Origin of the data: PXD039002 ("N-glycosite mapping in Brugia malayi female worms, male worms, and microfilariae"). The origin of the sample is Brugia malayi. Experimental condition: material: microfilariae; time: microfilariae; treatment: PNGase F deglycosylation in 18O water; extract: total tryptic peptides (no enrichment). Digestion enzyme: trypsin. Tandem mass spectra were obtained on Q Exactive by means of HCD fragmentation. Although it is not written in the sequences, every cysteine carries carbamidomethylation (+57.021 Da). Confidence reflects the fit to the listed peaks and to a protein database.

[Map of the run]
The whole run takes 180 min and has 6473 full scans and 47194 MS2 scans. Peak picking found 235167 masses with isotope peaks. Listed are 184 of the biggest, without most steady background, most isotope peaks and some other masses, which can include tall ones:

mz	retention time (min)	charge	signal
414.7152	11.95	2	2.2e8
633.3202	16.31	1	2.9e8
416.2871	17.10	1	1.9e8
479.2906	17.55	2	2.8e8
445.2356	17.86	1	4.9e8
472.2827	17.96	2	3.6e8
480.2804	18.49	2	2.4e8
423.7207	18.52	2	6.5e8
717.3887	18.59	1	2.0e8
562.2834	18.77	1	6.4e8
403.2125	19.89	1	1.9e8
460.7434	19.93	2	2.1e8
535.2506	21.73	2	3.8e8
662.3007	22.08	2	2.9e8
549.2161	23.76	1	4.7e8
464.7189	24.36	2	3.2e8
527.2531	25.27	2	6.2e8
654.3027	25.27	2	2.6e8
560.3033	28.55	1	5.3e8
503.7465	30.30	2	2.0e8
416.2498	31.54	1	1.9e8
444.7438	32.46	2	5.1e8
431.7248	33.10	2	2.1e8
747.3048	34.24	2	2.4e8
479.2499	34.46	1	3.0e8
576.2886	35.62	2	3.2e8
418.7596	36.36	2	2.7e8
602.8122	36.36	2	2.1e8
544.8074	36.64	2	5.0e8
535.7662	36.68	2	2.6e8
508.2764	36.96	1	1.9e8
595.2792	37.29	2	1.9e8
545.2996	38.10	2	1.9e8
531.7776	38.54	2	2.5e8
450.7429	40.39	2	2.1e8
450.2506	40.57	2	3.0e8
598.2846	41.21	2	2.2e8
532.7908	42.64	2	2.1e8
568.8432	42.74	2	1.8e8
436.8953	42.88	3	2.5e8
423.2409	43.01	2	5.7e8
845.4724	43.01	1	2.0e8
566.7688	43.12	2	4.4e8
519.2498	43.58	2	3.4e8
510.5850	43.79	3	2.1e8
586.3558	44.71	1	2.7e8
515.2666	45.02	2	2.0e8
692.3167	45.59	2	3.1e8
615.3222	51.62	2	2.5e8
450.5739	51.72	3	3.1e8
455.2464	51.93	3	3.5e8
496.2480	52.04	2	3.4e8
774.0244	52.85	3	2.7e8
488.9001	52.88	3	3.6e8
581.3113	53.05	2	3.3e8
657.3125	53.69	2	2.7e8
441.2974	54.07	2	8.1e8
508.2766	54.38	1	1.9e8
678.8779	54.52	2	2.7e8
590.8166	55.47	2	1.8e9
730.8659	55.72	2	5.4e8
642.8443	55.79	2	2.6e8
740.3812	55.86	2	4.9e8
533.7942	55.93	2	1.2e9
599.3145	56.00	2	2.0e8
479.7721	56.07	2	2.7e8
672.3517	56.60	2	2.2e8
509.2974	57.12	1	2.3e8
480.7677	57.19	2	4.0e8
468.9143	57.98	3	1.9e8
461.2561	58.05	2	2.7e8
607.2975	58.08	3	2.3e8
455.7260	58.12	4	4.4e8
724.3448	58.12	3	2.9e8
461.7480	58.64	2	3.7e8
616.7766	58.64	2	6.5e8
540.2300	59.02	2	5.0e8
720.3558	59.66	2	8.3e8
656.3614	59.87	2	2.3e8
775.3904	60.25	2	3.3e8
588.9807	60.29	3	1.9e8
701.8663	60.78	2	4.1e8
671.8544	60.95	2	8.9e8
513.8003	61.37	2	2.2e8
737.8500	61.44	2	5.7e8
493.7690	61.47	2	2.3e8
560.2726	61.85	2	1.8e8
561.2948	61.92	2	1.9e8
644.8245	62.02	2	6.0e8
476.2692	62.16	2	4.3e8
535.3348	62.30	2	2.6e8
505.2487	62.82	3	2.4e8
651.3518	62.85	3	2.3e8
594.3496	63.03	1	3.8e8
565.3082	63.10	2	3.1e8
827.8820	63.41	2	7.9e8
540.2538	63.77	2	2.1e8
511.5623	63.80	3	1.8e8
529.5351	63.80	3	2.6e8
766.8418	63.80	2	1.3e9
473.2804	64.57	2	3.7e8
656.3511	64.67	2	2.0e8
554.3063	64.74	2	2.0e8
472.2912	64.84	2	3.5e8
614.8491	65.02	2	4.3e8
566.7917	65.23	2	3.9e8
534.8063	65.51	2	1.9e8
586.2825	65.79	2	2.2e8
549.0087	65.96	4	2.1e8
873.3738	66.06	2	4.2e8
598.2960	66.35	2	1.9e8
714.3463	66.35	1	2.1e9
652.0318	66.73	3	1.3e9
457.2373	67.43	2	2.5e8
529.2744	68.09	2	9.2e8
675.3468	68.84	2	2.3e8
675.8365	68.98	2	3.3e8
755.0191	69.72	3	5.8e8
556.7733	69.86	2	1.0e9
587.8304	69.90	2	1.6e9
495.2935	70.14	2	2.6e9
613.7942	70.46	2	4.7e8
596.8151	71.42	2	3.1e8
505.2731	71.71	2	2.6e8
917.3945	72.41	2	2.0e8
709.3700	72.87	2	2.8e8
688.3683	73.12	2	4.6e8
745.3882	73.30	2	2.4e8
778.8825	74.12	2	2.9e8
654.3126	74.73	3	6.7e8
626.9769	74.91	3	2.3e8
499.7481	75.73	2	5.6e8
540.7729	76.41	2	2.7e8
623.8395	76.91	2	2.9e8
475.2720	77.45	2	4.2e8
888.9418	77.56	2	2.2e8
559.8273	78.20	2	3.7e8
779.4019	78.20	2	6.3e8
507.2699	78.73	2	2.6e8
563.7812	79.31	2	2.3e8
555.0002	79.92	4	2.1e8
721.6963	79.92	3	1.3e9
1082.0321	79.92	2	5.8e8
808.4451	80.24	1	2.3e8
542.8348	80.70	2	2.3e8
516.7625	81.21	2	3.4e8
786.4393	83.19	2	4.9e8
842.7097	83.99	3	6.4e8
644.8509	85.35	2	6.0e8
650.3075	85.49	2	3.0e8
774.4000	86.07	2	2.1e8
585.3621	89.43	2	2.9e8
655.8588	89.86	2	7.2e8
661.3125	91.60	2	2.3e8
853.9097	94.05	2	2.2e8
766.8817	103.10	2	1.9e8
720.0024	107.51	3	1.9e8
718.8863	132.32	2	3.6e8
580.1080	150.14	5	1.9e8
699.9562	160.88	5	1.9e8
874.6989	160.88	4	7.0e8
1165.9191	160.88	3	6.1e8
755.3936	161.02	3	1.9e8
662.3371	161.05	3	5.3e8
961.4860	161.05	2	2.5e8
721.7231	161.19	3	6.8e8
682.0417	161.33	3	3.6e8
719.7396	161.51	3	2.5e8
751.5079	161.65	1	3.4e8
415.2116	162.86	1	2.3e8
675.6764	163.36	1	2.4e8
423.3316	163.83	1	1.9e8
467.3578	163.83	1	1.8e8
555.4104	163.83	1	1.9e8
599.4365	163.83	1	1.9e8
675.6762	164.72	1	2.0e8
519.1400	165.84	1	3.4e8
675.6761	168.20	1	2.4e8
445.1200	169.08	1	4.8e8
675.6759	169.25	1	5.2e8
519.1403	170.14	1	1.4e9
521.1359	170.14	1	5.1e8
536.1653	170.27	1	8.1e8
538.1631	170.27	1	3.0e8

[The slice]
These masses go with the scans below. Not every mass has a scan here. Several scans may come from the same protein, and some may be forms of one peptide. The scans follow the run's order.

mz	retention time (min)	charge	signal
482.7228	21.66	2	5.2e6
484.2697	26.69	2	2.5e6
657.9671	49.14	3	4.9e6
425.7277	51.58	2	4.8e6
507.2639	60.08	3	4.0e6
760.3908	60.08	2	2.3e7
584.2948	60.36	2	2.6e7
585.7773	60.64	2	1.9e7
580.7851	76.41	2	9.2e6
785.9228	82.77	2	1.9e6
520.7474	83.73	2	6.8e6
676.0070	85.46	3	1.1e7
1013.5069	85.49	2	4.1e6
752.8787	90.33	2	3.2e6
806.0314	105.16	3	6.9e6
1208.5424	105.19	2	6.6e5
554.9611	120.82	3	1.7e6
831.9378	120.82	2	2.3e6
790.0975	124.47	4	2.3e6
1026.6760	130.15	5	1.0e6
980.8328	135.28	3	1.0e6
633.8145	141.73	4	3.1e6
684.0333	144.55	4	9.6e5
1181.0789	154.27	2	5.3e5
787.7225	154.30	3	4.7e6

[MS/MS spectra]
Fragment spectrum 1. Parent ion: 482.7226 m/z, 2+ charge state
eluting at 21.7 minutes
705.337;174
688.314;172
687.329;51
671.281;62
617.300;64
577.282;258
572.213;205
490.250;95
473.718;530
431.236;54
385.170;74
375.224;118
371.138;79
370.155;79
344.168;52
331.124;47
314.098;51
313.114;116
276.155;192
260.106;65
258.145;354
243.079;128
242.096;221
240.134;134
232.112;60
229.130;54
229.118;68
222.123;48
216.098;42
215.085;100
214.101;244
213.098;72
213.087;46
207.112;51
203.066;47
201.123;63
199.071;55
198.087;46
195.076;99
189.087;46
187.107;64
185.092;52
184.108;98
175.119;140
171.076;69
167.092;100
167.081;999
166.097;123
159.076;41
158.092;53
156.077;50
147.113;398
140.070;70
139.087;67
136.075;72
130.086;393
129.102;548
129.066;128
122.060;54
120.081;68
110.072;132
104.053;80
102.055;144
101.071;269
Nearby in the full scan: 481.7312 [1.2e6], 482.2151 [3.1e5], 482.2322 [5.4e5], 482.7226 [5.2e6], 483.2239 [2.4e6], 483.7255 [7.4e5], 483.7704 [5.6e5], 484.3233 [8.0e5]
Peak labels:
m/z 101.071: a1
m/z 102.055: E immonium
m/z 104.053: M immonium
m/z 129.102: y1-H2O
m/z 130.086: y1-NH3
m/z 147.113: y1
m/z 198.087: internal QS-H2O
m/z 201.123: internal VE-CO
m/z 203.066: internal SD
m/z 216.098: internal QS
m/z 229.118: internal VE
m/z 232.112: a2
m/z 242.096: b2-H2O
m/z 243.079: b2-NH3
m/z 258.145: y2-H2O
m/z 260.106: b2
m/z 276.155: y2
m/z 313.114: internal QSD-H2O
m/z 331.124: internal QSD
m/z 344.168: y6-H2O++
m/z 370.155: b3-H2O
m/z 371.138: b3-NH3
m/z 375.224: y3
m/z 473.718: precursor-H2O++
m/z 490.250: y4
m/z 572.213: b5-H2O
m/z 577.282: y5
m/z 671.281: b6-H2O
m/z 687.329: y6-H2O
m/z 688.314: y6-NH3
m/z 705.337: y6
Candidate: QMQSDVEK, probability 99%
Protein: RRM domain-containing protein (Bm2265, A0A4E9FHQ5)

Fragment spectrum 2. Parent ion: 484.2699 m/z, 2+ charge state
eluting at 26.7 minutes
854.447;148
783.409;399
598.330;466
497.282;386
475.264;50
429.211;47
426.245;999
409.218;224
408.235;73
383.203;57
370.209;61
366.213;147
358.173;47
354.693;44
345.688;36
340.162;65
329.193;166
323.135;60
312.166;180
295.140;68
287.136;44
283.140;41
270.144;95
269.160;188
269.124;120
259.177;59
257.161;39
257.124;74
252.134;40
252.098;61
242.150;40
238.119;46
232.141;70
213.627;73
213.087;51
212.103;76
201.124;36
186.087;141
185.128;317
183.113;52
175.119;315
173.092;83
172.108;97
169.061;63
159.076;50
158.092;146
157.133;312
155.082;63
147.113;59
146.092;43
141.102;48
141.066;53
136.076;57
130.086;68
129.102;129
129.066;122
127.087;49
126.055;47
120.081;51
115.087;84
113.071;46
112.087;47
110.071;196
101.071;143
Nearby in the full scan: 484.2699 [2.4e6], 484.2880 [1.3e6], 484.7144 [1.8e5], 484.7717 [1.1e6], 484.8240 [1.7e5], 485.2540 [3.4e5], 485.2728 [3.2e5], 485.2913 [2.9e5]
Peak labels:
m/z 101.071: Q immonium
m/z 112.087: R-NH3 immonium
m/z 127.087: internal PG-CO
m/z 129.066: internal AG
m/z 155.082: internal PG
m/z 157.133: a2
m/z 158.092: y1-NH3
m/z 173.092: internal TA
m/z 175.119: y1
m/z 185.128: b2
m/z 186.087: internal GQ
m/z 232.141: y2
m/z 242.150: b3
m/z 252.134: internal PPG
m/z 257.124: internal AGQ
m/z 269.124: internal GQT-H2O
m/z 270.144: internal TAP
m/z 287.136: internal GQT
m/z 312.166: y3-NH3
m/z 329.193: y3
m/z 354.693: y7-H2O++
m/z 358.173: internal AGQT
m/z 370.209: b4
m/z 383.203: y8-H2O++
m/z 408.235: y4-H2O
m/z 409.218: y4-NH3
m/z 426.245: y4
m/z 475.264: precursor-H2O++
m/z 497.282: y5
m/z 598.330: y6
m/z 783.409: y8
m/z 854.447: y9
Candidate: IAGQTAPPGR, probability 99%
Protein: Succinate--CoA ligase [ADP/GDP-forming] subunit alpha, mitochondrial (Bm13824, A0A1I9GBB4)

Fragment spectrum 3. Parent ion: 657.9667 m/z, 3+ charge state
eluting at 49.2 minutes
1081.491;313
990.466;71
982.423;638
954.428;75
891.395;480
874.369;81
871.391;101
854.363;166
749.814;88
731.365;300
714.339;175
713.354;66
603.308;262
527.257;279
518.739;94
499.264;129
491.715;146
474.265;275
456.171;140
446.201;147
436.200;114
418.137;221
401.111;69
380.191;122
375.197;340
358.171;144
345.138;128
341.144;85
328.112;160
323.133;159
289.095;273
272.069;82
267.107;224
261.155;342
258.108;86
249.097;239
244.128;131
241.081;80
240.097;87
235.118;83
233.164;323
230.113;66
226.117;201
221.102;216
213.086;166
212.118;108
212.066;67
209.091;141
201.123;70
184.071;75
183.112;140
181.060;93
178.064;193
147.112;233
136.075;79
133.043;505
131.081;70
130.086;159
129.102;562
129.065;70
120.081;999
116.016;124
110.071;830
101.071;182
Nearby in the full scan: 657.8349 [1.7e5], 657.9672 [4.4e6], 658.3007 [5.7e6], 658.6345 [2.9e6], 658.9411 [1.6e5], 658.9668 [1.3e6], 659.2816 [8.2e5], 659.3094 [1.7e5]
Peak labels:
m/z 101.071: Q immonium
m/z 110.071: H immonium
m/z 120.081: F immonium
m/z 129.102: y1-H2O
m/z 130.086: y1-NH3
m/z 131.081: y2++
m/z 133.043: C(cam) immonium
m/z 147.112: y1
m/z 213.086: internal PD
m/z 230.113: internal QE-CO
m/z 233.164: a2
m/z 235.118: internal HP
m/z 240.097: internal QE-H2O
m/z 244.128: y2-NH3
m/z 249.097: internal EH-H2O
m/z 258.108: internal QE
m/z 261.155: b2
m/z 267.107: internal EH
m/z 289.095: internal CQ
m/z 328.112: internal PDD
m/z 358.171: y3-NH3
m/z 375.197: y3
m/z 380.191: internal LEH
m/z 418.137: internal CQE
m/z 446.201: y7++
m/z 456.171: internal PDDQ
m/z 474.265: y4
m/z 491.715: b8++
m/z 499.264: a4
m/z 527.257: b4
m/z 603.308: y5
m/z 713.354: y6-H2O
m/z 714.339: y6-NH3
m/z 731.365: y6
m/z 749.814: b12++
m/z 854.363: b7
m/z 874.369: y7-NH3
m/z 891.395: y7
m/z 954.428: a8
m/z 982.423: b8
m/z 990.466: y8
m/z 1081.491: b9
Candidate: FLEHPDDQVCQEVNNK, probability 99%
Protein: Bm4373, isoform d (Bm4373, A0A1P6C0Z0)

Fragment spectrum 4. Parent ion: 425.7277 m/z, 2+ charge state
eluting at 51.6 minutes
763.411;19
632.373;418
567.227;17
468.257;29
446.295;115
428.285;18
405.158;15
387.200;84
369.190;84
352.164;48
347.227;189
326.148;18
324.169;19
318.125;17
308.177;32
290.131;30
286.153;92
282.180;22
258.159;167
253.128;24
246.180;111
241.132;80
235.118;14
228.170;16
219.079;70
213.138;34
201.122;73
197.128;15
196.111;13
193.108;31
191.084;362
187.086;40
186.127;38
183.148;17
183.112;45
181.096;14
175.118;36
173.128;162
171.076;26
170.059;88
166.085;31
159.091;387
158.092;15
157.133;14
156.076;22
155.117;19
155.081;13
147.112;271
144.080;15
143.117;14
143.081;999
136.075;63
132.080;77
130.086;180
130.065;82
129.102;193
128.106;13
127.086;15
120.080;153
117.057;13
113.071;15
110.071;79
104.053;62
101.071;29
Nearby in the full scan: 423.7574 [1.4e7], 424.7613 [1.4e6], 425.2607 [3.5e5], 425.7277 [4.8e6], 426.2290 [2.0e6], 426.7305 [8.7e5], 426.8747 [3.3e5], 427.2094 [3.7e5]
Peak labels:
m/z 104.053: M immonium
m/z 129.102: y1-H2O
m/z 130.086: y1-NH3
m/z 147.112: y1
m/z 159.091: W immonium
m/z 173.128: internal VT-CO
m/z 183.112: internal VT-H2O
m/z 191.084: a2
m/z 201.122: internal VT
m/z 219.079: b2
m/z 228.170: y2-H2O
m/z 246.180: y2
m/z 258.159: internal WV-CO
m/z 286.153: internal WV
m/z 290.131: internal MW-CO
m/z 308.177: y5-NH3++
m/z 318.125: internal MW
m/z 347.227: y3
m/z 369.190: internal WVT-H2O
m/z 387.200: internal WVT
m/z 405.158: b3
m/z 428.285: y4-H2O
m/z 446.295: y4
m/z 632.373: y5
m/z 763.411: y6
Candidate: SMWVTVK, probability 99%
Protein: BMA-CYC-1 (bma-cyc-1, A0A0K0IZY1)

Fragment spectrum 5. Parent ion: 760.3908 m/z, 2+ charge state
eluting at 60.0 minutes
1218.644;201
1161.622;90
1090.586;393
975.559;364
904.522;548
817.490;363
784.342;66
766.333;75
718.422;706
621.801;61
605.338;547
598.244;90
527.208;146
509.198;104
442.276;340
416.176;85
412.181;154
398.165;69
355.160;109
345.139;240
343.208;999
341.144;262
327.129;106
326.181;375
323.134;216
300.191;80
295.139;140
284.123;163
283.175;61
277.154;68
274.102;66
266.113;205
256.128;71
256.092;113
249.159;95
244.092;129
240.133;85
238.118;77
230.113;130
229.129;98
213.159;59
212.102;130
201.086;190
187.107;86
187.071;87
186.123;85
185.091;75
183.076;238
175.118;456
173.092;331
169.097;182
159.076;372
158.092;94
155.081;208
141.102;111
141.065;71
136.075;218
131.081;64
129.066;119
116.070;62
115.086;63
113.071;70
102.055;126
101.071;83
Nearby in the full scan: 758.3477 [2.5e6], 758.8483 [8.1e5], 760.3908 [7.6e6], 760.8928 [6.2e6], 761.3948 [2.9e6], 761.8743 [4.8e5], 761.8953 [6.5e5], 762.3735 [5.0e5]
Peak labels:
m/z 101.071: internal GA-CO
m/z 102.055: a1
m/z 129.066: internal GA
m/z 131.081: internal TG-CO
m/z 136.075: Y immonium
m/z 141.065: internal TG-H2O
m/z 141.102: internal PA-CO
m/z 158.092: y1-NH3
m/z 159.076: internal TG
m/z 169.097: internal PA
m/z 173.092: a2
m/z 175.118: y1
m/z 183.076: b2-H2O
m/z 187.071: internal AD
m/z 187.107: internal SV
m/z 201.086: b2
m/z 212.102: internal ATG-H2O
m/z 213.159: internal VI
m/z 229.129: y2-NH3
m/z 230.113: internal ATG
m/z 244.092: internal GAD
m/z 249.159: internal IY-CO
m/z 256.092: internal DAS-H2O
m/z 274.102: internal DAS
m/z 277.154: internal IY
m/z 284.123: b3-H2O
m/z 300.191: internal SVI
m/z 326.181: y3-NH3
m/z 341.144: b4-H2O
m/z 343.208: y3
m/z 345.139: internal TGAD
m/z 412.181: b5-H2O
m/z 442.276: y4
m/z 527.208: b6-H2O
m/z 598.244: b7-H2O
m/z 605.338: y5
m/z 718.422: y6
m/z 784.342: b9-H2O
m/z 817.490: y7
m/z 904.522: y8
m/z 975.559: y9
m/z 1090.586: y10
m/z 1161.622: y11
m/z 1218.644: y12
Candidate: EATGADASVIYVPAR, probability 99%
Protein: Succinate--CoA ligase [ADP/GDP-forming] subunit alpha, mitochondrial (Bm13824, A0A1I9GBB4)

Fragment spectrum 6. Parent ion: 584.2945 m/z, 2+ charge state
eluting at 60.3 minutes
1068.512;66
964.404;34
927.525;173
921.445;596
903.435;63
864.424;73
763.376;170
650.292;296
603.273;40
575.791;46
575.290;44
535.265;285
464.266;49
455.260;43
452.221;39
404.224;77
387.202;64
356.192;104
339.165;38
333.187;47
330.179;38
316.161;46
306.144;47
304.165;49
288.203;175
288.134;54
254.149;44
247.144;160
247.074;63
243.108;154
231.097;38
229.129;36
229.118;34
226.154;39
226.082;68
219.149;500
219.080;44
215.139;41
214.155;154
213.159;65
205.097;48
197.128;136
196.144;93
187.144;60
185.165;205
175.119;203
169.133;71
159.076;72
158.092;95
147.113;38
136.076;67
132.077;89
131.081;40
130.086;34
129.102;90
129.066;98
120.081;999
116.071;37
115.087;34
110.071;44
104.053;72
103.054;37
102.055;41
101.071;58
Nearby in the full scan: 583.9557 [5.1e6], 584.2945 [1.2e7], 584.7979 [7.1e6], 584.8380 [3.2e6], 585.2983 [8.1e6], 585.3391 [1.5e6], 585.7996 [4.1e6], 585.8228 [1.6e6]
Peak labels:
m/z 104.053: M immonium
m/z 120.081: F immonium
m/z 131.081: internal GT-CO
m/z 158.092: y1-NH3
m/z 159.076: internal GT
m/z 175.119: y1
m/z 187.144: internal TI-CO
m/z 197.128: internal TI-H2O
m/z 205.097: internal FG
m/z 215.139: internal TI
m/z 219.080: internal DM-CO
m/z 219.149: a2
m/z 229.118: internal ID
m/z 247.074: internal DM
m/z 247.144: b2
m/z 288.134: internal FGT-H2O
m/z 304.165: b3
m/z 306.144: internal FGT
m/z 316.161: y3-NH3
m/z 333.187: y3
m/z 387.202: b4-H2O
m/z 404.224: y4
m/z 452.221: y9-H2O++
m/z 535.265: y5
m/z 575.290: precursor-H2O++
m/z 575.791: precursor-H2O++ isotope
m/z 650.292: y6
m/z 763.376: y7
m/z 864.424: y8
m/z 903.435: y9-H2O
m/z 921.445: y9
m/z 1068.512: y10
Candidate: VFGTIDMASAR, probability 99%
Protein: BMA-CYC-1 (bma-cyc-1, A0A0K0IZY1)

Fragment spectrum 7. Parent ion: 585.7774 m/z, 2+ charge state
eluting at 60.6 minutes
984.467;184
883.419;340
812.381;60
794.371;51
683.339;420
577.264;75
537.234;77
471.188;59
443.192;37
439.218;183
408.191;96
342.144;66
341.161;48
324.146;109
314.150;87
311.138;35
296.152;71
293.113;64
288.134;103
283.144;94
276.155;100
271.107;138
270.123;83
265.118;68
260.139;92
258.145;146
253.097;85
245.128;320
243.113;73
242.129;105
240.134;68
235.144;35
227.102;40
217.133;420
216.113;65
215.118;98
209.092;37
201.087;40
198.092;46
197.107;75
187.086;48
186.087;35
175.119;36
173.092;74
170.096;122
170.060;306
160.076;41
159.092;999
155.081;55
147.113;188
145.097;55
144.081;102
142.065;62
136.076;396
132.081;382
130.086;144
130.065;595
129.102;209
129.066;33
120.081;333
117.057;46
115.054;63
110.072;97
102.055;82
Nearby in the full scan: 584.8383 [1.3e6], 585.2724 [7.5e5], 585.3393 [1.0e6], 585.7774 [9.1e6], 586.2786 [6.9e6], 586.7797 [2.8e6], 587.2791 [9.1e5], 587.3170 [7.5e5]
Peak labels:
m/z 102.055: E immonium
m/z 120.081: F immonium
m/z 129.102: y1-H2O
m/z 130.086: y1-NH3
m/z 136.076: Y immonium
m/z 145.097: internal TA-CO
m/z 147.113: y1
m/z 155.081: internal TA-H2O
m/z 159.092: W immonium
m/z 173.092: internal TA
m/z 201.087: internal AE
m/z 209.092: internal EP-H2O
m/z 217.133: internal PF-CO
m/z 227.102: internal EP
m/z 245.128: internal PF
m/z 258.145: y2-H2O
m/z 260.139: a2
m/z 265.118: internal YE-CO
m/z 270.123: b2-H2O
m/z 276.155: y2
m/z 283.144: internal FY-CO
m/z 288.134: b2
m/z 293.113: internal YE
m/z 311.138: internal FY
m/z 341.161: b3-H2O
m/z 408.191: internal PFY
m/z 439.218: y3
m/z 537.234: internal EPFY
m/z 577.264: precursor-NH3++
m/z 683.339: y5
m/z 794.371: y6-H2O
m/z 812.381: y6
m/z 883.419: y7
m/z 984.467: y8
Candidate: WTAEPFYEK, probability 99%
Protein: BMA-CYC-1 (bma-cyc-1, A0A0K0IZY1)

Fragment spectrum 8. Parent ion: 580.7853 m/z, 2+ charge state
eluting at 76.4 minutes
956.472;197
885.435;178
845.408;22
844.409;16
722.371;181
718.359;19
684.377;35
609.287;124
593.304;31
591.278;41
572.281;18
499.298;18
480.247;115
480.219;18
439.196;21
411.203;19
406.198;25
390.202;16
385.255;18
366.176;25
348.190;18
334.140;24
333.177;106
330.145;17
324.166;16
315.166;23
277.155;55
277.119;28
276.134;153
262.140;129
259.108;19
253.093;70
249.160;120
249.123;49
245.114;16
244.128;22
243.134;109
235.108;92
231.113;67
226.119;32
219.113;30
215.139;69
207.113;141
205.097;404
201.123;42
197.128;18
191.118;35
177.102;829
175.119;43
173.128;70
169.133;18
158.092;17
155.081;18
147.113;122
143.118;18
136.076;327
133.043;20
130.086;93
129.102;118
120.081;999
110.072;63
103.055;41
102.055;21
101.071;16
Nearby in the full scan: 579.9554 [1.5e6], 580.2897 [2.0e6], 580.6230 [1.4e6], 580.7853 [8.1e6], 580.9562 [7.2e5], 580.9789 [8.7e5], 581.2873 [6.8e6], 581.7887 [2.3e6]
Peak labels:
m/z 102.055: E immonium
m/z 120.081: F immonium
m/z 129.102: y1-H2O
m/z 130.086: y1-NH3
m/z 136.076: Y immonium
m/z 147.113: y1
m/z 177.102: a2
m/z 191.118: internal FA-CO
m/z 205.097: b2
m/z 207.113: internal AY-CO
m/z 215.139: internal IE-CO
m/z 219.113: internal FA
m/z 235.108: internal AY
m/z 243.134: internal IE
m/z 244.128: y2-H2O
m/z 245.114: y2-NH3
m/z 249.123: internal EF-CO
m/z 249.160: internal YI-CO
m/z 259.108: internal EF-H2O
m/z 262.140: y2
m/z 276.134: b3
m/z 277.119: internal EF
m/z 277.155: internal YI
m/z 315.166: y3-H2O
m/z 333.177: y3
m/z 334.140: internal FAD
m/z 348.190: internal AYI
m/z 390.202: internal IEF
m/z 406.198: internal YIE
m/z 411.203: a4
m/z 439.196: b4
m/z 480.247: y4
m/z 591.278: y5-H2O
m/z 609.287: y5
m/z 722.371: y6
m/z 885.435: y7
m/z 956.472: y8
Candidate: GFAYIEFADK, probability 99%
Protein: RRM domain-containing protein (Bm2265, A0A4E9FHQ5)
Apparently also in the isolation window: DHINLPGFCGQNPLR, charge 3, m/z 579.96; its peaks: y1 175.119, b2 253.093, b3 366.176, y3 385.255, b4 480.219, y4 499.298, b5 593.304, y6 684.377, y7 844.409

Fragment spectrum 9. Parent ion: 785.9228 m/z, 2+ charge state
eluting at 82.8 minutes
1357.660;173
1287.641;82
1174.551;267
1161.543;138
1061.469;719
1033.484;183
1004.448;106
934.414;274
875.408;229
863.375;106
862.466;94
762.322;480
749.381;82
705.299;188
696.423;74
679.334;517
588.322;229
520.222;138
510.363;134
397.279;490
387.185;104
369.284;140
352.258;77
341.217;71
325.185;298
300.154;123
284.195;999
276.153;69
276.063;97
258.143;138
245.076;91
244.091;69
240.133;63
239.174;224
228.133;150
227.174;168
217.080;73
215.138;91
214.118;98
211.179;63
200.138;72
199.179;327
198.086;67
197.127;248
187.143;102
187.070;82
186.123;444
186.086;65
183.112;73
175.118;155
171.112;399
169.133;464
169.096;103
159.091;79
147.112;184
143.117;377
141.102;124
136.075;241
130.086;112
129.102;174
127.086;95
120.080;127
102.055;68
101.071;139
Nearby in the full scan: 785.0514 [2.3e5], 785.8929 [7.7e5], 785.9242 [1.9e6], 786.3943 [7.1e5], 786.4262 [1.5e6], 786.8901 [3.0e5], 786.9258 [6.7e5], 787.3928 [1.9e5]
Peak labels:
m/z 101.071: Q immonium
m/z 102.055: E immonium
m/z 129.102: y1-H2O
m/z 130.086: y1-NH3
m/z 143.117: a2
m/z 147.112: y1
m/z 171.112: b2
m/z 186.086: internal GQ
m/z 187.070: internal GE
m/z 199.179: internal II-CO
m/z 217.080: internal DE-CO
m/z 227.174: internal II
m/z 228.133: internal IGG
m/z 244.091: internal QD
m/z 245.076: internal DE
m/z 258.143: y2-H2O
m/z 276.153: y2
m/z 284.195: b3
m/z 300.154: internal IGE
m/z 369.284: a4
m/z 387.185: y3-H2O
m/z 397.279: b4
m/z 510.363: b5
m/z 520.222: y4
m/z 696.423: b7
m/z 705.299: y6
m/z 762.322: y7
m/z 875.408: y8
m/z 1004.448: y9
m/z 1061.469: y10
m/z 1174.551: y11
m/z 1287.641: y12
Candidate: GIILIGEIGGQDEEK, probability 99%
Protein: Succinate--CoA ligase [ADP/GDP-forming] subunit alpha, mitochondrial (Bm13824, A0A1I9GBB4)

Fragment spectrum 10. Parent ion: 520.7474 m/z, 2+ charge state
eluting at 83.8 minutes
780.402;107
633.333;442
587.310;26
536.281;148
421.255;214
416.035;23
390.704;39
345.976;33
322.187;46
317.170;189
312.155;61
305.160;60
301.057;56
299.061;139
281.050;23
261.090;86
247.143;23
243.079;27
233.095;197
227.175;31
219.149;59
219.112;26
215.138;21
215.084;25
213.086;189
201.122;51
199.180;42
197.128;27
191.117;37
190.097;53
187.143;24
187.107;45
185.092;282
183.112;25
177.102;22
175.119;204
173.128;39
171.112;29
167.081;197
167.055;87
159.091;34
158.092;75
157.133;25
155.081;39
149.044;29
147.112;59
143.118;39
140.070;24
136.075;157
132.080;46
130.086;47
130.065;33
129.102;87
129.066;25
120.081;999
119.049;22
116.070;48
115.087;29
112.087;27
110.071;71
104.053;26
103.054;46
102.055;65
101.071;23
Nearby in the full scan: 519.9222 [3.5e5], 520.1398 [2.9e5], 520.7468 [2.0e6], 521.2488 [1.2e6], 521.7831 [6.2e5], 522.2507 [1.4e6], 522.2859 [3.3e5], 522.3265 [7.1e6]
Peak labels:
m/z 102.055: a1
m/z 104.053: M immonium
m/z 112.087: R-NH3 immonium
m/z 120.081: F immonium
m/z 158.092: y1-NH3
m/z 175.119: y1
m/z 185.092: internal PD-CO
m/z 213.086: internal PD
m/z 219.149: internal VF-CO
m/z 233.095: a2
m/z 243.079: b2-H2O
m/z 247.143: internal VF
m/z 261.090: b2
m/z 305.160: y2-NH3
m/z 312.155: internal PDV
m/z 317.170: y5++
m/z 322.187: y2
m/z 390.704: y6++
m/z 421.255: y3
m/z 536.281: y4
m/z 633.333: y5
m/z 780.402: y6
Candidate: EMFPDVFR, probability 99%
Protein: Mitochondrial import receptor subunit TOM22 homolog (Bma-tomm-22, A0A0J9Y6D9)

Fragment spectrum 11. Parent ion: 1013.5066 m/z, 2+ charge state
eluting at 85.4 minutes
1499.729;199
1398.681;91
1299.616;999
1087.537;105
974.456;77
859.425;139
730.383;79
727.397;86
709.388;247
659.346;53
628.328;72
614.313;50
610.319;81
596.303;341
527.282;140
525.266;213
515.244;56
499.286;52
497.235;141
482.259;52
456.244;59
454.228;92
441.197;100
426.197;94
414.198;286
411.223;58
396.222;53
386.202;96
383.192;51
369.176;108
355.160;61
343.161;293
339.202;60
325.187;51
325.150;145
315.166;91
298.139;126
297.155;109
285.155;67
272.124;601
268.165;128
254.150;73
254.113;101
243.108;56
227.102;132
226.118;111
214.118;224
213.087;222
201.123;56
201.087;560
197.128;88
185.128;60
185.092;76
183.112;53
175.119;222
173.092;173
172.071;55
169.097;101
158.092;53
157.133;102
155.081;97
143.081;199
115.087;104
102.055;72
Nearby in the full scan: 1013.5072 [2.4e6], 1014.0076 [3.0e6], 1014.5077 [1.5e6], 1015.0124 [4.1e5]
Peak labels:
m/z 102.055: E immonium
m/z 115.087: internal AA-CO
m/z 143.081: internal AA
m/z 157.133: internal AI-CO
m/z 158.092: y1-NH3
m/z 172.071: internal GN
m/z 173.092: a2
m/z 175.119: y1
m/z 183.112: internal TV-H2O
m/z 185.092: internal PD-CO
m/z 185.128: internal AI
m/z 197.128: internal VP
m/z 201.087: b2
m/z 201.123: internal TV
m/z 213.087: internal PD
m/z 214.118: internal AAA
m/z 243.108: internal AGN
m/z 254.113: b3-H2O
m/z 272.124: b3
m/z 315.166: a4
m/z 325.150: b4-H2O
m/z 343.161: b4
m/z 386.202: a5
m/z 414.198: b5
m/z 441.197: internal PDID
m/z 499.286: a6
m/z 527.282: b6
m/z 610.319: b7-H2O
m/z 628.328: b7
m/z 659.346: y6
m/z 709.388: b8-H2O
m/z 727.397: b8
m/z 730.383: y7
m/z 859.425: y8
m/z 974.456: y9
m/z 1087.537: y10
m/z 1299.616: y12
m/z 1398.681: y13
m/z 1499.729: y14
Candidate: AEAAAITVPDIDEAGNAIER, probability 99%
Protein: BMA-CYC-1 (bma-cyc-1, A0A0K0IZY1)

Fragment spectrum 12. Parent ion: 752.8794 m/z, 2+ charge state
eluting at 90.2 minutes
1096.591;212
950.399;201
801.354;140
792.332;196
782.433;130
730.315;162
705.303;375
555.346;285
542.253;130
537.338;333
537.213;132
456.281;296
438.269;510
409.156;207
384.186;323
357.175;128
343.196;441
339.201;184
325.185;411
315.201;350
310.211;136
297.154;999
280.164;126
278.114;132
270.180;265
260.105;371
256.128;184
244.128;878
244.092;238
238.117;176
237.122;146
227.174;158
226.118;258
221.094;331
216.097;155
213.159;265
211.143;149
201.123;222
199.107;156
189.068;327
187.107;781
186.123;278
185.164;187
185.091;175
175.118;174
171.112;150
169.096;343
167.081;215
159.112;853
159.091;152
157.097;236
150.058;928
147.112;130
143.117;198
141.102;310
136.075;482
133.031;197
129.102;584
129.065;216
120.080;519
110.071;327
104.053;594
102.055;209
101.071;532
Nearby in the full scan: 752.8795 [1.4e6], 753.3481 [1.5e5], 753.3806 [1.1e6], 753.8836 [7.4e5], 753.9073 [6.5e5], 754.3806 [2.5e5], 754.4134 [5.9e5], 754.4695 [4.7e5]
Peak labels:
m/z 101.071: Q immonium
m/z 104.053: M immonium
m/z 129.065: internal GA
m/z 129.102: internal VG-CO
m/z 150.058: y1
m/z 157.097: internal VG
m/z 159.112: a2
m/z 167.081: internal SP-H2O
m/z 169.096: b2-H2O
m/z 185.091: internal SP
m/z 185.164: internal VL-CO
m/z 187.107: b2
m/z 189.068: internal MG
m/z 213.159: internal VL
m/z 221.094: y2
m/z 226.118: b3-H2O
m/z 238.117: internal ASP-H2O
m/z 244.128: b3
m/z 256.128: internal ASP
m/z 260.105: y3-H2O
m/z 270.180: internal GVL
m/z 278.114: y3
m/z 297.154: internal PAQ
m/z 315.201: a4
m/z 325.185: b4-H2O
m/z 343.196: b4
m/z 384.186: internal SPAQ
m/z 409.156: y4
m/z 438.269: b5-H2O
m/z 456.281: b5
m/z 537.213: y5
m/z 537.338: b6-H2O
m/z 555.346: b6
m/z 705.303: y7
m/z 782.433: b9-H2O
m/z 792.332: y8
m/z 950.399: y10
m/z 1096.591: b12
Candidate: SVGVLVSASPAQMGAM, probability 99%
Protein: Succinate--CoA ligase [ADP/GDP-forming] subunit alpha, mitochondrial (Bm13824, A0A1I9GBB4)

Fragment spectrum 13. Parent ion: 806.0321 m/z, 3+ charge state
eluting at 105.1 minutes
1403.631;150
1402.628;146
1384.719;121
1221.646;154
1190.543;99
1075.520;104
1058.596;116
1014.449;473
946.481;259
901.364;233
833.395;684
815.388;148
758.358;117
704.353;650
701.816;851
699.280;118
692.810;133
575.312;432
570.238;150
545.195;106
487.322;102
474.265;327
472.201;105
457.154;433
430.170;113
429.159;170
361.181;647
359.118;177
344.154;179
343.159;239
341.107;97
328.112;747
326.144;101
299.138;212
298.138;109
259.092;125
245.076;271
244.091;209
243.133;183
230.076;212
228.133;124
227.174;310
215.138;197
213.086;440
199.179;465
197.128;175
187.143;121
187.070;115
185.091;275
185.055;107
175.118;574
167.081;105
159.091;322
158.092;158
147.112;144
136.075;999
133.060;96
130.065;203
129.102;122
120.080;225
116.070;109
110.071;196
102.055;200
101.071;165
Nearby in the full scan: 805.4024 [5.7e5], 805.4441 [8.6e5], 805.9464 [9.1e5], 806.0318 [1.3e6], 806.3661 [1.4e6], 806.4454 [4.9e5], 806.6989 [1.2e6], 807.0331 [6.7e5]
Peak labels:
m/z 101.071: Q immonium
m/z 102.055: E immonium
m/z 158.092: y1-NH3
m/z 159.091: W immonium
m/z 175.118: y1
m/z 185.091: internal PD-CO
m/z 187.070: internal GE
m/z 187.143: internal TI-CO
m/z 197.128: internal TI-H2O
m/z 213.086: internal PD
m/z 215.138: internal TI
m/z 228.133: b3
m/z 230.076: internal GGD
m/z 243.133: internal EL
m/z 244.091: internal DQ
m/z 245.076: internal DE
m/z 259.092: internal EE
m/z 328.112: internal PDD
m/z 343.159: b4
m/z 344.154: y3-NH3
m/z 359.118: internal GGDE
m/z 361.181: y3
m/z 430.170: internal WDQ
m/z 457.154: internal PDDE
m/z 472.201: b5
m/z 474.265: y4
m/z 570.238: internal PDDEL
m/z 575.312: y5
m/z 692.810: y12-H2O++
m/z 699.280: internal PDDELE
m/z 701.816: y12++
m/z 704.353: y6
m/z 758.358: y13++
m/z 815.388: y7-H2O
m/z 833.395: y7
m/z 901.364: b8
m/z 946.481: y8
m/z 1014.449: b9
m/z 1075.520: y9
m/z 1190.543: y10
m/z 1402.628: y12
m/z 1403.631: y12 isotope
Candidate: IGGDEWDQIPDDELEETIGER, probability 99%
Protein: Mitochondrial import receptor subunit TOM22 homolog (Bma-tomm-22, A0A0J9Y6D9)

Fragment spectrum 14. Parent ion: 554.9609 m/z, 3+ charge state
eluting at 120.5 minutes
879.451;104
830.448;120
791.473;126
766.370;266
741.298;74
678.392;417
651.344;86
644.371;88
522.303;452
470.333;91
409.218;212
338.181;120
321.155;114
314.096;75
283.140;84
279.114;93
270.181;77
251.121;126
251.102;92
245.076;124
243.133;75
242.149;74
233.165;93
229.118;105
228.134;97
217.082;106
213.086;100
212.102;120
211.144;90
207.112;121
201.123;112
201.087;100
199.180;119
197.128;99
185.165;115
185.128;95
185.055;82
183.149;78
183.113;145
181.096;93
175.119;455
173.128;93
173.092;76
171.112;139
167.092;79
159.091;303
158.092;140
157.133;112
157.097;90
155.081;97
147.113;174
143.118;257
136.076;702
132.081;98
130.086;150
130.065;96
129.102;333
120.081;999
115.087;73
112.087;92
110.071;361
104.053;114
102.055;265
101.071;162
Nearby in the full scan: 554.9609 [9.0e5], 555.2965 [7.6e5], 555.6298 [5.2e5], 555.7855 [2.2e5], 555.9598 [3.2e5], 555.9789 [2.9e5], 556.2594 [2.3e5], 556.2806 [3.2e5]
Peak labels:
m/z 101.071: Q immonium
m/z 102.055: a1
m/z 112.087: R-NH3 immonium
m/z 120.081: F immonium
m/z 158.092: y1-NH3
m/z 173.092: a2
m/z 175.119: y1
m/z 201.087: b2
m/z 522.303: y4
m/z 651.344: y5
m/z 766.370: y6
m/z 879.451: y7
Candidate: EAVQTALALDESLFR, probability 90%
Protein: RRM domain-containing protein (Bm2265, A0A4E9FHQ5)

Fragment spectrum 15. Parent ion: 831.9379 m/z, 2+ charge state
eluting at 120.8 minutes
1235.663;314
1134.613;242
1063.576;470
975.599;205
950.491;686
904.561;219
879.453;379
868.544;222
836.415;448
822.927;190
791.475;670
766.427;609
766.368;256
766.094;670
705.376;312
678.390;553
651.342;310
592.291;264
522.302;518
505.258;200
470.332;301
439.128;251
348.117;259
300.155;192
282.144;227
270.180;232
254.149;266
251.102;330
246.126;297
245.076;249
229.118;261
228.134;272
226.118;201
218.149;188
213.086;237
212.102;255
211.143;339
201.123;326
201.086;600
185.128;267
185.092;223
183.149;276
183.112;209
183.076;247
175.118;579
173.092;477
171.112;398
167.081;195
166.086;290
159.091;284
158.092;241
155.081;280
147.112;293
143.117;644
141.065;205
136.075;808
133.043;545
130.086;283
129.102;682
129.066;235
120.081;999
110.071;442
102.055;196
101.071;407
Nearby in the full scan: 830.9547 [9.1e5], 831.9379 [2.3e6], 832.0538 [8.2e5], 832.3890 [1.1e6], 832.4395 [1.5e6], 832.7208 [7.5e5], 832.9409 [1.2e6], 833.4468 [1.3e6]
The same neutral mass as scan 14, in a different charge state and at about the same time. The peaks in common include scan 14's b2, y1, y4, y5, y6 and y7.
Peak labels:
m/z 101.071: Q immonium
m/z 102.055: a1
m/z 120.081: F immonium
m/z 158.092: y1-NH3
m/z 173.092: a2
m/z 175.118: y1
m/z 183.076: b2-H2O
m/z 201.086: b2
m/z 282.144: b3-H2O
m/z 300.155: b3
m/z 522.302: y4
m/z 651.342: y5
m/z 766.368: y6
m/z 822.927: precursor-H2O++
m/z 879.453: y7
m/z 950.491: y8
m/z 1063.576: y9
m/z 1134.613: y10
m/z 1235.663: y11
Candidate: EAVQTALALDESLFR, probability 99%
Protein: RRM domain-containing protein (Bm2265, A0A4E9FHQ5)

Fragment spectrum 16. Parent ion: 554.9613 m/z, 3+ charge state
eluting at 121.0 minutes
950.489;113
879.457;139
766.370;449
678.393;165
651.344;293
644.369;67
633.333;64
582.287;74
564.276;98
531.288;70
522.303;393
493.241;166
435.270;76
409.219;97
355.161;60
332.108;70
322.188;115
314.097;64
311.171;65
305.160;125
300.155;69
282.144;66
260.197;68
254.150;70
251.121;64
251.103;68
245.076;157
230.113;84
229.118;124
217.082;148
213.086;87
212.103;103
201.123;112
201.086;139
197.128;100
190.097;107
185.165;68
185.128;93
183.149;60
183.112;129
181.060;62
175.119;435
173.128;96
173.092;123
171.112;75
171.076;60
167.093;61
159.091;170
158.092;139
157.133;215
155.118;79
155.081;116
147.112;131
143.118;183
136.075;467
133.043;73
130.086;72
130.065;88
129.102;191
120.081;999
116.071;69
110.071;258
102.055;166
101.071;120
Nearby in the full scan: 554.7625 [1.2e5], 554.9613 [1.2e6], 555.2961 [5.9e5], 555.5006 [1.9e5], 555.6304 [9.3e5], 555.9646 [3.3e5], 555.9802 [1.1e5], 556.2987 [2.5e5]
The same neutral mass as scan 15, in a different charge state and at about the same time. The peaks in common include scan 15's b2, b3, y1, y4, y5, y6, y7 and y8.
Peak labels:
m/z 101.071: Q immonium
m/z 102.055: a1
m/z 120.081: F immonium
m/z 143.118: internal AV-CO
m/z 157.133: internal AL-CO
m/z 158.092: y1-NH3
m/z 171.112: internal AV
m/z 173.092: a2
m/z 173.128: internal SL-CO
m/z 175.119: y1
m/z 183.112: internal SL-H2O
m/z 185.128: internal AL
m/z 201.086: b2
m/z 201.123: internal SL
m/z 212.103: internal QT-H2O
m/z 217.082: internal ES
m/z 229.118: internal LD
m/z 230.113: internal QT
m/z 245.076: internal DE
m/z 282.144: b3-H2O
m/z 300.155: b3
m/z 305.160: y2-NH3
m/z 314.097: internal DES-H2O
m/z 322.188: y2
m/z 332.108: internal DES
m/z 435.270: y3
m/z 522.303: y4
m/z 582.287: b6-H2O
m/z 633.333: y5-H2O
m/z 651.344: y5
m/z 766.370: y6
m/z 879.457: y7
m/z 950.489: y8
Candidate: EAVQTALALDESLFR, probability 99%
Protein: RRM domain-containing protein (Bm2265, A0A4E9FHQ5)

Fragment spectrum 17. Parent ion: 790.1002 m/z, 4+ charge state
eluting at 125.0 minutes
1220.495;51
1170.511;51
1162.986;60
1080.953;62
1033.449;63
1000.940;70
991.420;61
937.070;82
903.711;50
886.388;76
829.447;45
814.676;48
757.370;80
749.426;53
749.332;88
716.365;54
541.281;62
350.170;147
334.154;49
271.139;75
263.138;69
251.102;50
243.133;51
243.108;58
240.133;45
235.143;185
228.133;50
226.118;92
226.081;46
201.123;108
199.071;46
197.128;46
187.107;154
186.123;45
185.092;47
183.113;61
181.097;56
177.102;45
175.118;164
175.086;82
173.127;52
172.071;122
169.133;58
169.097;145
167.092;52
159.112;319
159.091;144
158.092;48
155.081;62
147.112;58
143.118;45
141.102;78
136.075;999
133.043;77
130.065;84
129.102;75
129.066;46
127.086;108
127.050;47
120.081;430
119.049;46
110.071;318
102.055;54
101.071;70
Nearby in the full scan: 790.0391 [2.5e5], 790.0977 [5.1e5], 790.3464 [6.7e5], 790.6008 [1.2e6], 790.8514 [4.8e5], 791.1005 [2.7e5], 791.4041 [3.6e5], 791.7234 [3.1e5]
Peak labels:
m/z 102.055: E immonium
m/z 110.071: H immonium
m/z 120.081: F immonium
m/z 133.043: C(cam) immonium
m/z 136.075: Y immonium
m/z 158.092: y1-NH3
m/z 159.112: a2
m/z 169.097: b2-H2O
m/z 172.071: internal GN
m/z 175.118: y1
m/z 187.107: b2
m/z 235.143: internal VY-CO
m/z 243.133: internal EL
m/z 263.138: internal VY
m/z 271.139: internal VGN
m/z 350.170: b3
m/z 749.332: y7
m/z 886.388: y8
m/z 903.711: y24+++
m/z 1000.940: y18++
m/z 1033.449: y9
m/z 1080.953: y19++
m/z 1170.511: y10
Candidate: SVYVGNVDYCSTAEELEAHFHGCGSVNR, probability 90%
Protein: RRM domain-containing protein (Bm2265, A0A4E9FHQ5)

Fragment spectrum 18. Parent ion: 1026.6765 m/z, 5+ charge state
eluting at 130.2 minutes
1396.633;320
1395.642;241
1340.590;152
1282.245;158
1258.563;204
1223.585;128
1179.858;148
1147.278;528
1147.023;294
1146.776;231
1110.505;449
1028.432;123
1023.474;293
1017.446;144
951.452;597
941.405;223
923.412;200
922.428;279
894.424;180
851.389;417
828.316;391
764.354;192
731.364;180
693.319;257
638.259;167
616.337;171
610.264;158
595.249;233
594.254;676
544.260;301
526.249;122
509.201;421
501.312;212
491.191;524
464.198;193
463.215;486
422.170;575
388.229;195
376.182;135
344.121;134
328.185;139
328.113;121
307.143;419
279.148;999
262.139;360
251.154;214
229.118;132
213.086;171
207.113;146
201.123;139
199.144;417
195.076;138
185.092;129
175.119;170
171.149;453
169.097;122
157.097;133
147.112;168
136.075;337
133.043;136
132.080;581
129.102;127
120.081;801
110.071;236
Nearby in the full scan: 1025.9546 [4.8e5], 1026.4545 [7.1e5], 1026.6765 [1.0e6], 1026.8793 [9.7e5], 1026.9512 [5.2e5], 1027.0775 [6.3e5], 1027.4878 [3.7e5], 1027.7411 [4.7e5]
Peak labels: nothing assigned
Candidate: no peptide assigned

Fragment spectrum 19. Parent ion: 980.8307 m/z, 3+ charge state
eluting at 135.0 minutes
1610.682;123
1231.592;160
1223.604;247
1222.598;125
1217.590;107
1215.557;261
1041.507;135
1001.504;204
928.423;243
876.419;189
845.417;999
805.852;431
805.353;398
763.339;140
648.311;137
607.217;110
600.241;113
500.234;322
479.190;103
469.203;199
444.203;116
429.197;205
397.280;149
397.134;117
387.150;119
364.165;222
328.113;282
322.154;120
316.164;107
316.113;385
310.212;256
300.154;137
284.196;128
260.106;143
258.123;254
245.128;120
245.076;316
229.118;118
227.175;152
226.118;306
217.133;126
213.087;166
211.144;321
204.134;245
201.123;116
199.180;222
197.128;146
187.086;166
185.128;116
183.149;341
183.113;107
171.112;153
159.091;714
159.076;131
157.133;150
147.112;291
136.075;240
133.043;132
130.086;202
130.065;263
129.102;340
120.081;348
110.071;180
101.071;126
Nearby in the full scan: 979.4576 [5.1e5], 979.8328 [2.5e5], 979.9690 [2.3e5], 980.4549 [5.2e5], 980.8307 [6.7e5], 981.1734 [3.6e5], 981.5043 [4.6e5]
Peak labels:
m/z 101.071: Q immonium
m/z 129.102: y1-H2O
m/z 130.086: y1-NH3
m/z 133.043: C(cam) immonium
m/z 147.112: y1
m/z 157.133: a2
m/z 185.128: b2
m/z 300.154: b3
m/z 310.212: internal PLV
m/z 316.113: internal DEA
m/z 429.197: b4
m/z 469.203: internal PQQD
m/z 500.234: b5
m/z 600.241: internal PQQDM
m/z 845.417: y7
m/z 928.423: b9
m/z 1001.504: y9
m/z 1041.507: b10
m/z 1231.592: y11
Candidate: AIDEAIDAEIPLVVCVTEGVPQQDMVK isolated at M+1, probability 90%
Protein: Succinate--CoA ligase [ADP/GDP-forming] subunit alpha, mitochondrial (Bm13824, A0A1I9GBB4)

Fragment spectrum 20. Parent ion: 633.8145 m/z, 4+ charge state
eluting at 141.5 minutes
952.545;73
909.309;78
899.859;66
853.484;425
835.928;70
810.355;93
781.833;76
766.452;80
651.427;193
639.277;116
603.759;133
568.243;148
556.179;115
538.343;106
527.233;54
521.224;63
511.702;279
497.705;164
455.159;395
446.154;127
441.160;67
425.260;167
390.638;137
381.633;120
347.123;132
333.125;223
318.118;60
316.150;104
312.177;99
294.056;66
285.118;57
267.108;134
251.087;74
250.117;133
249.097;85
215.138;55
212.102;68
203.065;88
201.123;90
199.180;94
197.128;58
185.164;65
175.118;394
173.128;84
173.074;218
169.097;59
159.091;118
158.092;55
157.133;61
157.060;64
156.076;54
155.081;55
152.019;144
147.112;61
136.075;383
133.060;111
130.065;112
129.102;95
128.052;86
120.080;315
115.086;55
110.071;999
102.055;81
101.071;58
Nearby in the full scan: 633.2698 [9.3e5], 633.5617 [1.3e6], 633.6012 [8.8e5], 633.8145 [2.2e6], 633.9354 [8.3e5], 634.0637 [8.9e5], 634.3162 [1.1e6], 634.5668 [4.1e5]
Peak labels:
m/z 102.055: E immonium
m/z 110.071: H immonium
m/z 158.092: y1-NH3
m/z 173.128: internal TV-CO
m/z 175.118: y1
m/z 201.123: internal TV
m/z 203.065: internal SD
m/z 249.097: b2-H2O
m/z 267.108: b2
m/z 312.177: y2
m/z 316.150: internal SDL
m/z 347.123: b5++
m/z 381.633: b6-H2O++
m/z 390.638: b6++
m/z 425.260: y3
m/z 446.154: b7-H2O++
m/z 455.159: b7++
m/z 511.702: b8++
m/z 527.233: b14+++
m/z 538.343: y4
m/z 556.179: b4
m/z 568.243: b9++
m/z 603.759: b10++
m/z 639.277: b11++
m/z 651.427: y5
m/z 766.452: y6
m/z 781.833: b14-NH3++
m/z 853.484: y7
m/z 909.309: b7
m/z 952.545: y8
Candidate: HECEHSEILAASNTVSDLLIHR isolated at M+1, probability 99%
Protein: Bm4373, isoform d (Bm4373, A0A1P6C0Z0)

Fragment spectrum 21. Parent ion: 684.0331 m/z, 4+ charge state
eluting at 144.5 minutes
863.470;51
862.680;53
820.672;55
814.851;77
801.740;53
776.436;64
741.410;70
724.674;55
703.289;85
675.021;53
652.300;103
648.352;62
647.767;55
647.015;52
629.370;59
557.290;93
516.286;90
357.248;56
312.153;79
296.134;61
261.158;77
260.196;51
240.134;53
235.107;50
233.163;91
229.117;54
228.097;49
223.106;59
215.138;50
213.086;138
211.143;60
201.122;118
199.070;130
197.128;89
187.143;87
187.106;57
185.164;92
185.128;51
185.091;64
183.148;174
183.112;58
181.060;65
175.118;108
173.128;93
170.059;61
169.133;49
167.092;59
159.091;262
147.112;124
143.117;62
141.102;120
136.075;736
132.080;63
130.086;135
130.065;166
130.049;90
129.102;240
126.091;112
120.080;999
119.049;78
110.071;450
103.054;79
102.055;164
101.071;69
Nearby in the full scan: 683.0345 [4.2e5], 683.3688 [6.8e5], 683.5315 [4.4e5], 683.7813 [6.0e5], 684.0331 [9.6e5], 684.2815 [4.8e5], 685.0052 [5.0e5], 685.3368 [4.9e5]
Peak labels: nothing assigned
Candidate: no reliable match

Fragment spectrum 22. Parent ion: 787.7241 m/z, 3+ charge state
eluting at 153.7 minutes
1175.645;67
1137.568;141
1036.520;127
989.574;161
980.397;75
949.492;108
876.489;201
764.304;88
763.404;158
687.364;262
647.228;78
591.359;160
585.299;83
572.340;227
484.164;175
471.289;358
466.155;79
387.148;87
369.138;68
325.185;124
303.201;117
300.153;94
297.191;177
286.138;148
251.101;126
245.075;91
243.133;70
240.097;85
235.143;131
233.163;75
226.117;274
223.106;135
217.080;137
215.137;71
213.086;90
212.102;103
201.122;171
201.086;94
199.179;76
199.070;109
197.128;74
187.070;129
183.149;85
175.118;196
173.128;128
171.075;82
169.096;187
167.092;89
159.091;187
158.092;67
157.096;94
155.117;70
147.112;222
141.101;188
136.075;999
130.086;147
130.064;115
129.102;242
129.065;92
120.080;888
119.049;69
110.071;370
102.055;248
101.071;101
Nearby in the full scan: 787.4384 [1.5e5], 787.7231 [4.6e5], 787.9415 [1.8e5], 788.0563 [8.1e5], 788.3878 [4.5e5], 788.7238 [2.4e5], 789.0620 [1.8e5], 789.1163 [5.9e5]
Peak labels:
m/z 101.071: internal GA-CO
m/z 102.055: a1
m/z 120.080: F immonium
m/z 129.065: internal GA
m/z 129.102: y1-H2O
m/z 130.086: y1-NH3
m/z 136.075: Y immonium
m/z 141.101: internal PA-CO
m/z 147.112: y1
m/z 157.096: internal GV
m/z 169.096: internal PA
m/z 173.128: internal SL-CO
m/z 187.070: b2
m/z 197.128: internal LT-H2O
m/z 199.070: internal DT-H2O
m/z 201.086: internal AE
m/z 201.122: internal SL
m/z 215.137: internal LT
m/z 217.080: internal DT
m/z 223.106: internal SY-CO
m/z 226.117: internal PAG
m/z 240.097: b3-H2O
m/z 245.075: internal ED
m/z 251.101: internal SY
m/z 303.201: y3
m/z 325.185: internal PAGV
m/z 369.138: b4-H2O
m/z 387.148: b4
m/z 471.289: y5
m/z 484.164: b5-H2O
m/z 572.340: y6
m/z 647.228: b6-H2O
m/z 687.364: y7
m/z 764.304: b7
m/z 949.492: y9
m/z 980.397: b9-H2O
m/z 1036.520: y10
m/z 1137.568: y11
Candidate: EGAEDYVFSLLTSYVDTPAGVK, probability 99%
Protein: BMA-CYC-1 (bma-cyc-1, A0A0K0IZY1)

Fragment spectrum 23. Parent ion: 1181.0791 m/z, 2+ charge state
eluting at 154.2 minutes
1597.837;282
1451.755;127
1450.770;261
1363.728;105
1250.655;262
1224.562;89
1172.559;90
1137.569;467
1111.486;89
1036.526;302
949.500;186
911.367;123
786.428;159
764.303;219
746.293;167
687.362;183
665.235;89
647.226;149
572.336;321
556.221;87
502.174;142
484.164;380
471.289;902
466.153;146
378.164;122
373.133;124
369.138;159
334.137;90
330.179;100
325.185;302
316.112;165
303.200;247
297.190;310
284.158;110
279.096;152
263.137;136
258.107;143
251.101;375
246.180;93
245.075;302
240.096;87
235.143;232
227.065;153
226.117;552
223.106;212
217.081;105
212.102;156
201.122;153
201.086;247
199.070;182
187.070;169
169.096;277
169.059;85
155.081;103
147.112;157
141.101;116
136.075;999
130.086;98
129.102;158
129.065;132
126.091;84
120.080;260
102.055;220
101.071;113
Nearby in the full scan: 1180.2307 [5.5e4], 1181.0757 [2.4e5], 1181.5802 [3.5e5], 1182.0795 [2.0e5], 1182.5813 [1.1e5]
Same neutral mass as scan 22, in a different charge state. Shared peaks include that scan's y1, y3, y5, y6, y7, y9, y10 and y11.
Peak labels:
m/z 101.071: internal GA-CO
m/z 102.055: a1
m/z 120.080: F immonium
m/z 129.065: internal GA
m/z 129.102: y1-H2O
m/z 130.086: y1-NH3
m/z 136.075: Y immonium
m/z 141.101: internal PA-CO
m/z 147.112: y1
m/z 169.059: b2-H2O
m/z 169.096: internal PA
m/z 187.070: b2
m/z 199.070: internal DT-H2O
m/z 201.086: internal AE
m/z 201.122: internal SL
m/z 217.081: internal DT
m/z 223.106: internal SY-CO
m/z 226.117: internal PAG
m/z 227.065: internal ED-H2O
m/z 235.143: internal YV-CO
m/z 240.096: b3-H2O
m/z 245.075: internal ED
m/z 246.180: y2
m/z 251.101: internal SY
m/z 258.107: b3
m/z 263.137: internal YV
m/z 279.096: internal DY
m/z 303.200: y3
m/z 316.112: internal AED
m/z 325.185: internal PAGV
m/z 369.138: b4-H2O
m/z 373.133: internal GAED
m/z 378.164: internal DYV
m/z 471.289: y5
m/z 484.164: b5-H2O
m/z 502.174: b5
m/z 572.336: y6
m/z 647.226: b6-H2O
m/z 665.235: b6
m/z 687.362: y7
m/z 746.293: b7-H2O
m/z 764.303: b7
m/z 786.428: y8
m/z 911.367: b8
m/z 949.500: y9
m/z 1036.526: y10
m/z 1111.486: b10
m/z 1137.569: y11
m/z 1172.559: precursor-NH3++
m/z 1224.562: b11
m/z 1250.655: y12
m/z 1363.728: y13
m/z 1450.770: y14
m/z 1597.837: y15
Candidate: EGAEDYVFSLLTSYVDTPAGVK, probability 99%
Protein: BMA-CYC-1 (bma-cyc-1, A0A0K0IZY1)

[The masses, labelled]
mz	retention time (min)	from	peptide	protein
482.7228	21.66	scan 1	QMQSDVEK	RRM domain-containing protein (A0A4E9FHQ5)
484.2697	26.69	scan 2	IAGQTAPPGR	Succinate--CoA ligase [ADP/GDP-forming] subunit alpha, mitochondrial (A0A1I9GBB4)
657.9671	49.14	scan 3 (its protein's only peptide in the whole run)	FLEHPDDQVCQEVNNK	Bm4373, isoform d (A0A1P6C0Z0) (rests on one peptide)
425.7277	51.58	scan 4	SMWVTVK	bma-cyc-1
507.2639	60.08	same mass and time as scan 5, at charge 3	EATGADASVIYVPAR	Succinate--CoA ligase [ADP/GDP-forming] subunit alpha, mitochondrial (A0A1I9GBB4)
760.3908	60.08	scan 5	EATGADASVIYVPAR	Succinate--CoA ligase [ADP/GDP-forming] subunit alpha, mitochondrial (A0A1I9GBB4)
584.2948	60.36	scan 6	VFGTIDMASAR	bma-cyc-1
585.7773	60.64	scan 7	WTAEPFYEK	bma-cyc-1
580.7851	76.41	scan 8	GFAYIEFADK	RRM domain-containing protein (A0A4E9FHQ5)
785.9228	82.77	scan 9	GIILIGEIGGQDEEK	Succinate--CoA ligase [ADP/GDP-forming] subunit alpha, mitochondrial (A0A1I9GBB4)
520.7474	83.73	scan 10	EMFPDVFR	Bma-tomm-22
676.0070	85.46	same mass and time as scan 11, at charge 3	AEAAAITVPDIDEAGNAIER	bma-cyc-1
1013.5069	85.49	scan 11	AEAAAITVPDIDEAGNAIER	bma-cyc-1
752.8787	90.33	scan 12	SVGVLVSASPAQMGAM	Succinate--CoA ligase [ADP/GDP-forming] subunit alpha, mitochondrial (A0A1I9GBB4)
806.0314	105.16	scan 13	IGGDEWDQIPDDELEETIGER	Bma-tomm-22
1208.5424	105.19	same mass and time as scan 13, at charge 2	IGGDEWDQIPDDELEETIGER	Bma-tomm-22
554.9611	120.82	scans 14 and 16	EAVQTALALDESLFR	RRM domain-containing protein (A0A4E9FHQ5)
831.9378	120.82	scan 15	EAVQTALALDESLFR	RRM domain-containing protein (A0A4E9FHQ5)
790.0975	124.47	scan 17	SVYVGNVDYCSTAEELEAHFHGCGSVNR	RRM domain-containing protein (A0A4E9FHQ5)
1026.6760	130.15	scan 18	not assigned	-
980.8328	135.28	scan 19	AIDEAIDAEIPLVVCVTEGVPQQDMVK isolated at M+1	Succinate--CoA ligase [ADP/GDP-forming] subunit alpha, mitochondrial (A0A1I9GBB4)
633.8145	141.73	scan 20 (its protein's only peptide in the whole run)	HECEHSEILAASNTVSDLLIHR isolated at M+1	Bm4373, isoform d (A0A1P6C0Z0) (rests on one peptide)
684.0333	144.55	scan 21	not assigned	-
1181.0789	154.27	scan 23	EGAEDYVFSLLTSYVDTPAGVK	bma-cyc-1
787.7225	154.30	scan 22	EGAEDYVFSLLTSYVDTPAGVK	bma-cyc-1

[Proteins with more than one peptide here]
- Scans 1, 8, 14, 15, 16 and 17: 4 peptides of RRM domain-containing protein (Bm2265, A0A4E9FHQ5). These scans cover residues 94-101, 128-155 and 169-193 of its 250 residues.
- Scans 2, 5, 9, 12 and 19: 5 peptides of Succinate--CoA ligase [ADP/GDP-forming] subunit alpha, mitochondrial (Bm13824, A0A1I9GBB4). These scans cover residues 147-161, 166-192, 289-303, 324-333 and 358-373 of its 382 residues.
- Scans 3 and 20: 2 peptides of Bm4373, isoform d (Bm4373, A0A1P6C0Z0). These scans cover residues 74-95 and 147-162 of its 285 residues.
- Scans 4, 6, 7, 11, 22 and 23: 5 peptides of BMA-CYC-1 (bma-cyc-1, A0A0K0IZY1). These scans cover residues 70-80, 116-135, 173-194, 244-252 and 287-293 of its 303 residues.
- Scans 10 and 13: 2 peptides of Mitochondrial import receptor subunit TOM22 homolog (Bma-tomm-22, A0A0J9Y6D9). These scans cover residues 6-26 and 32-39 of its 111 residues.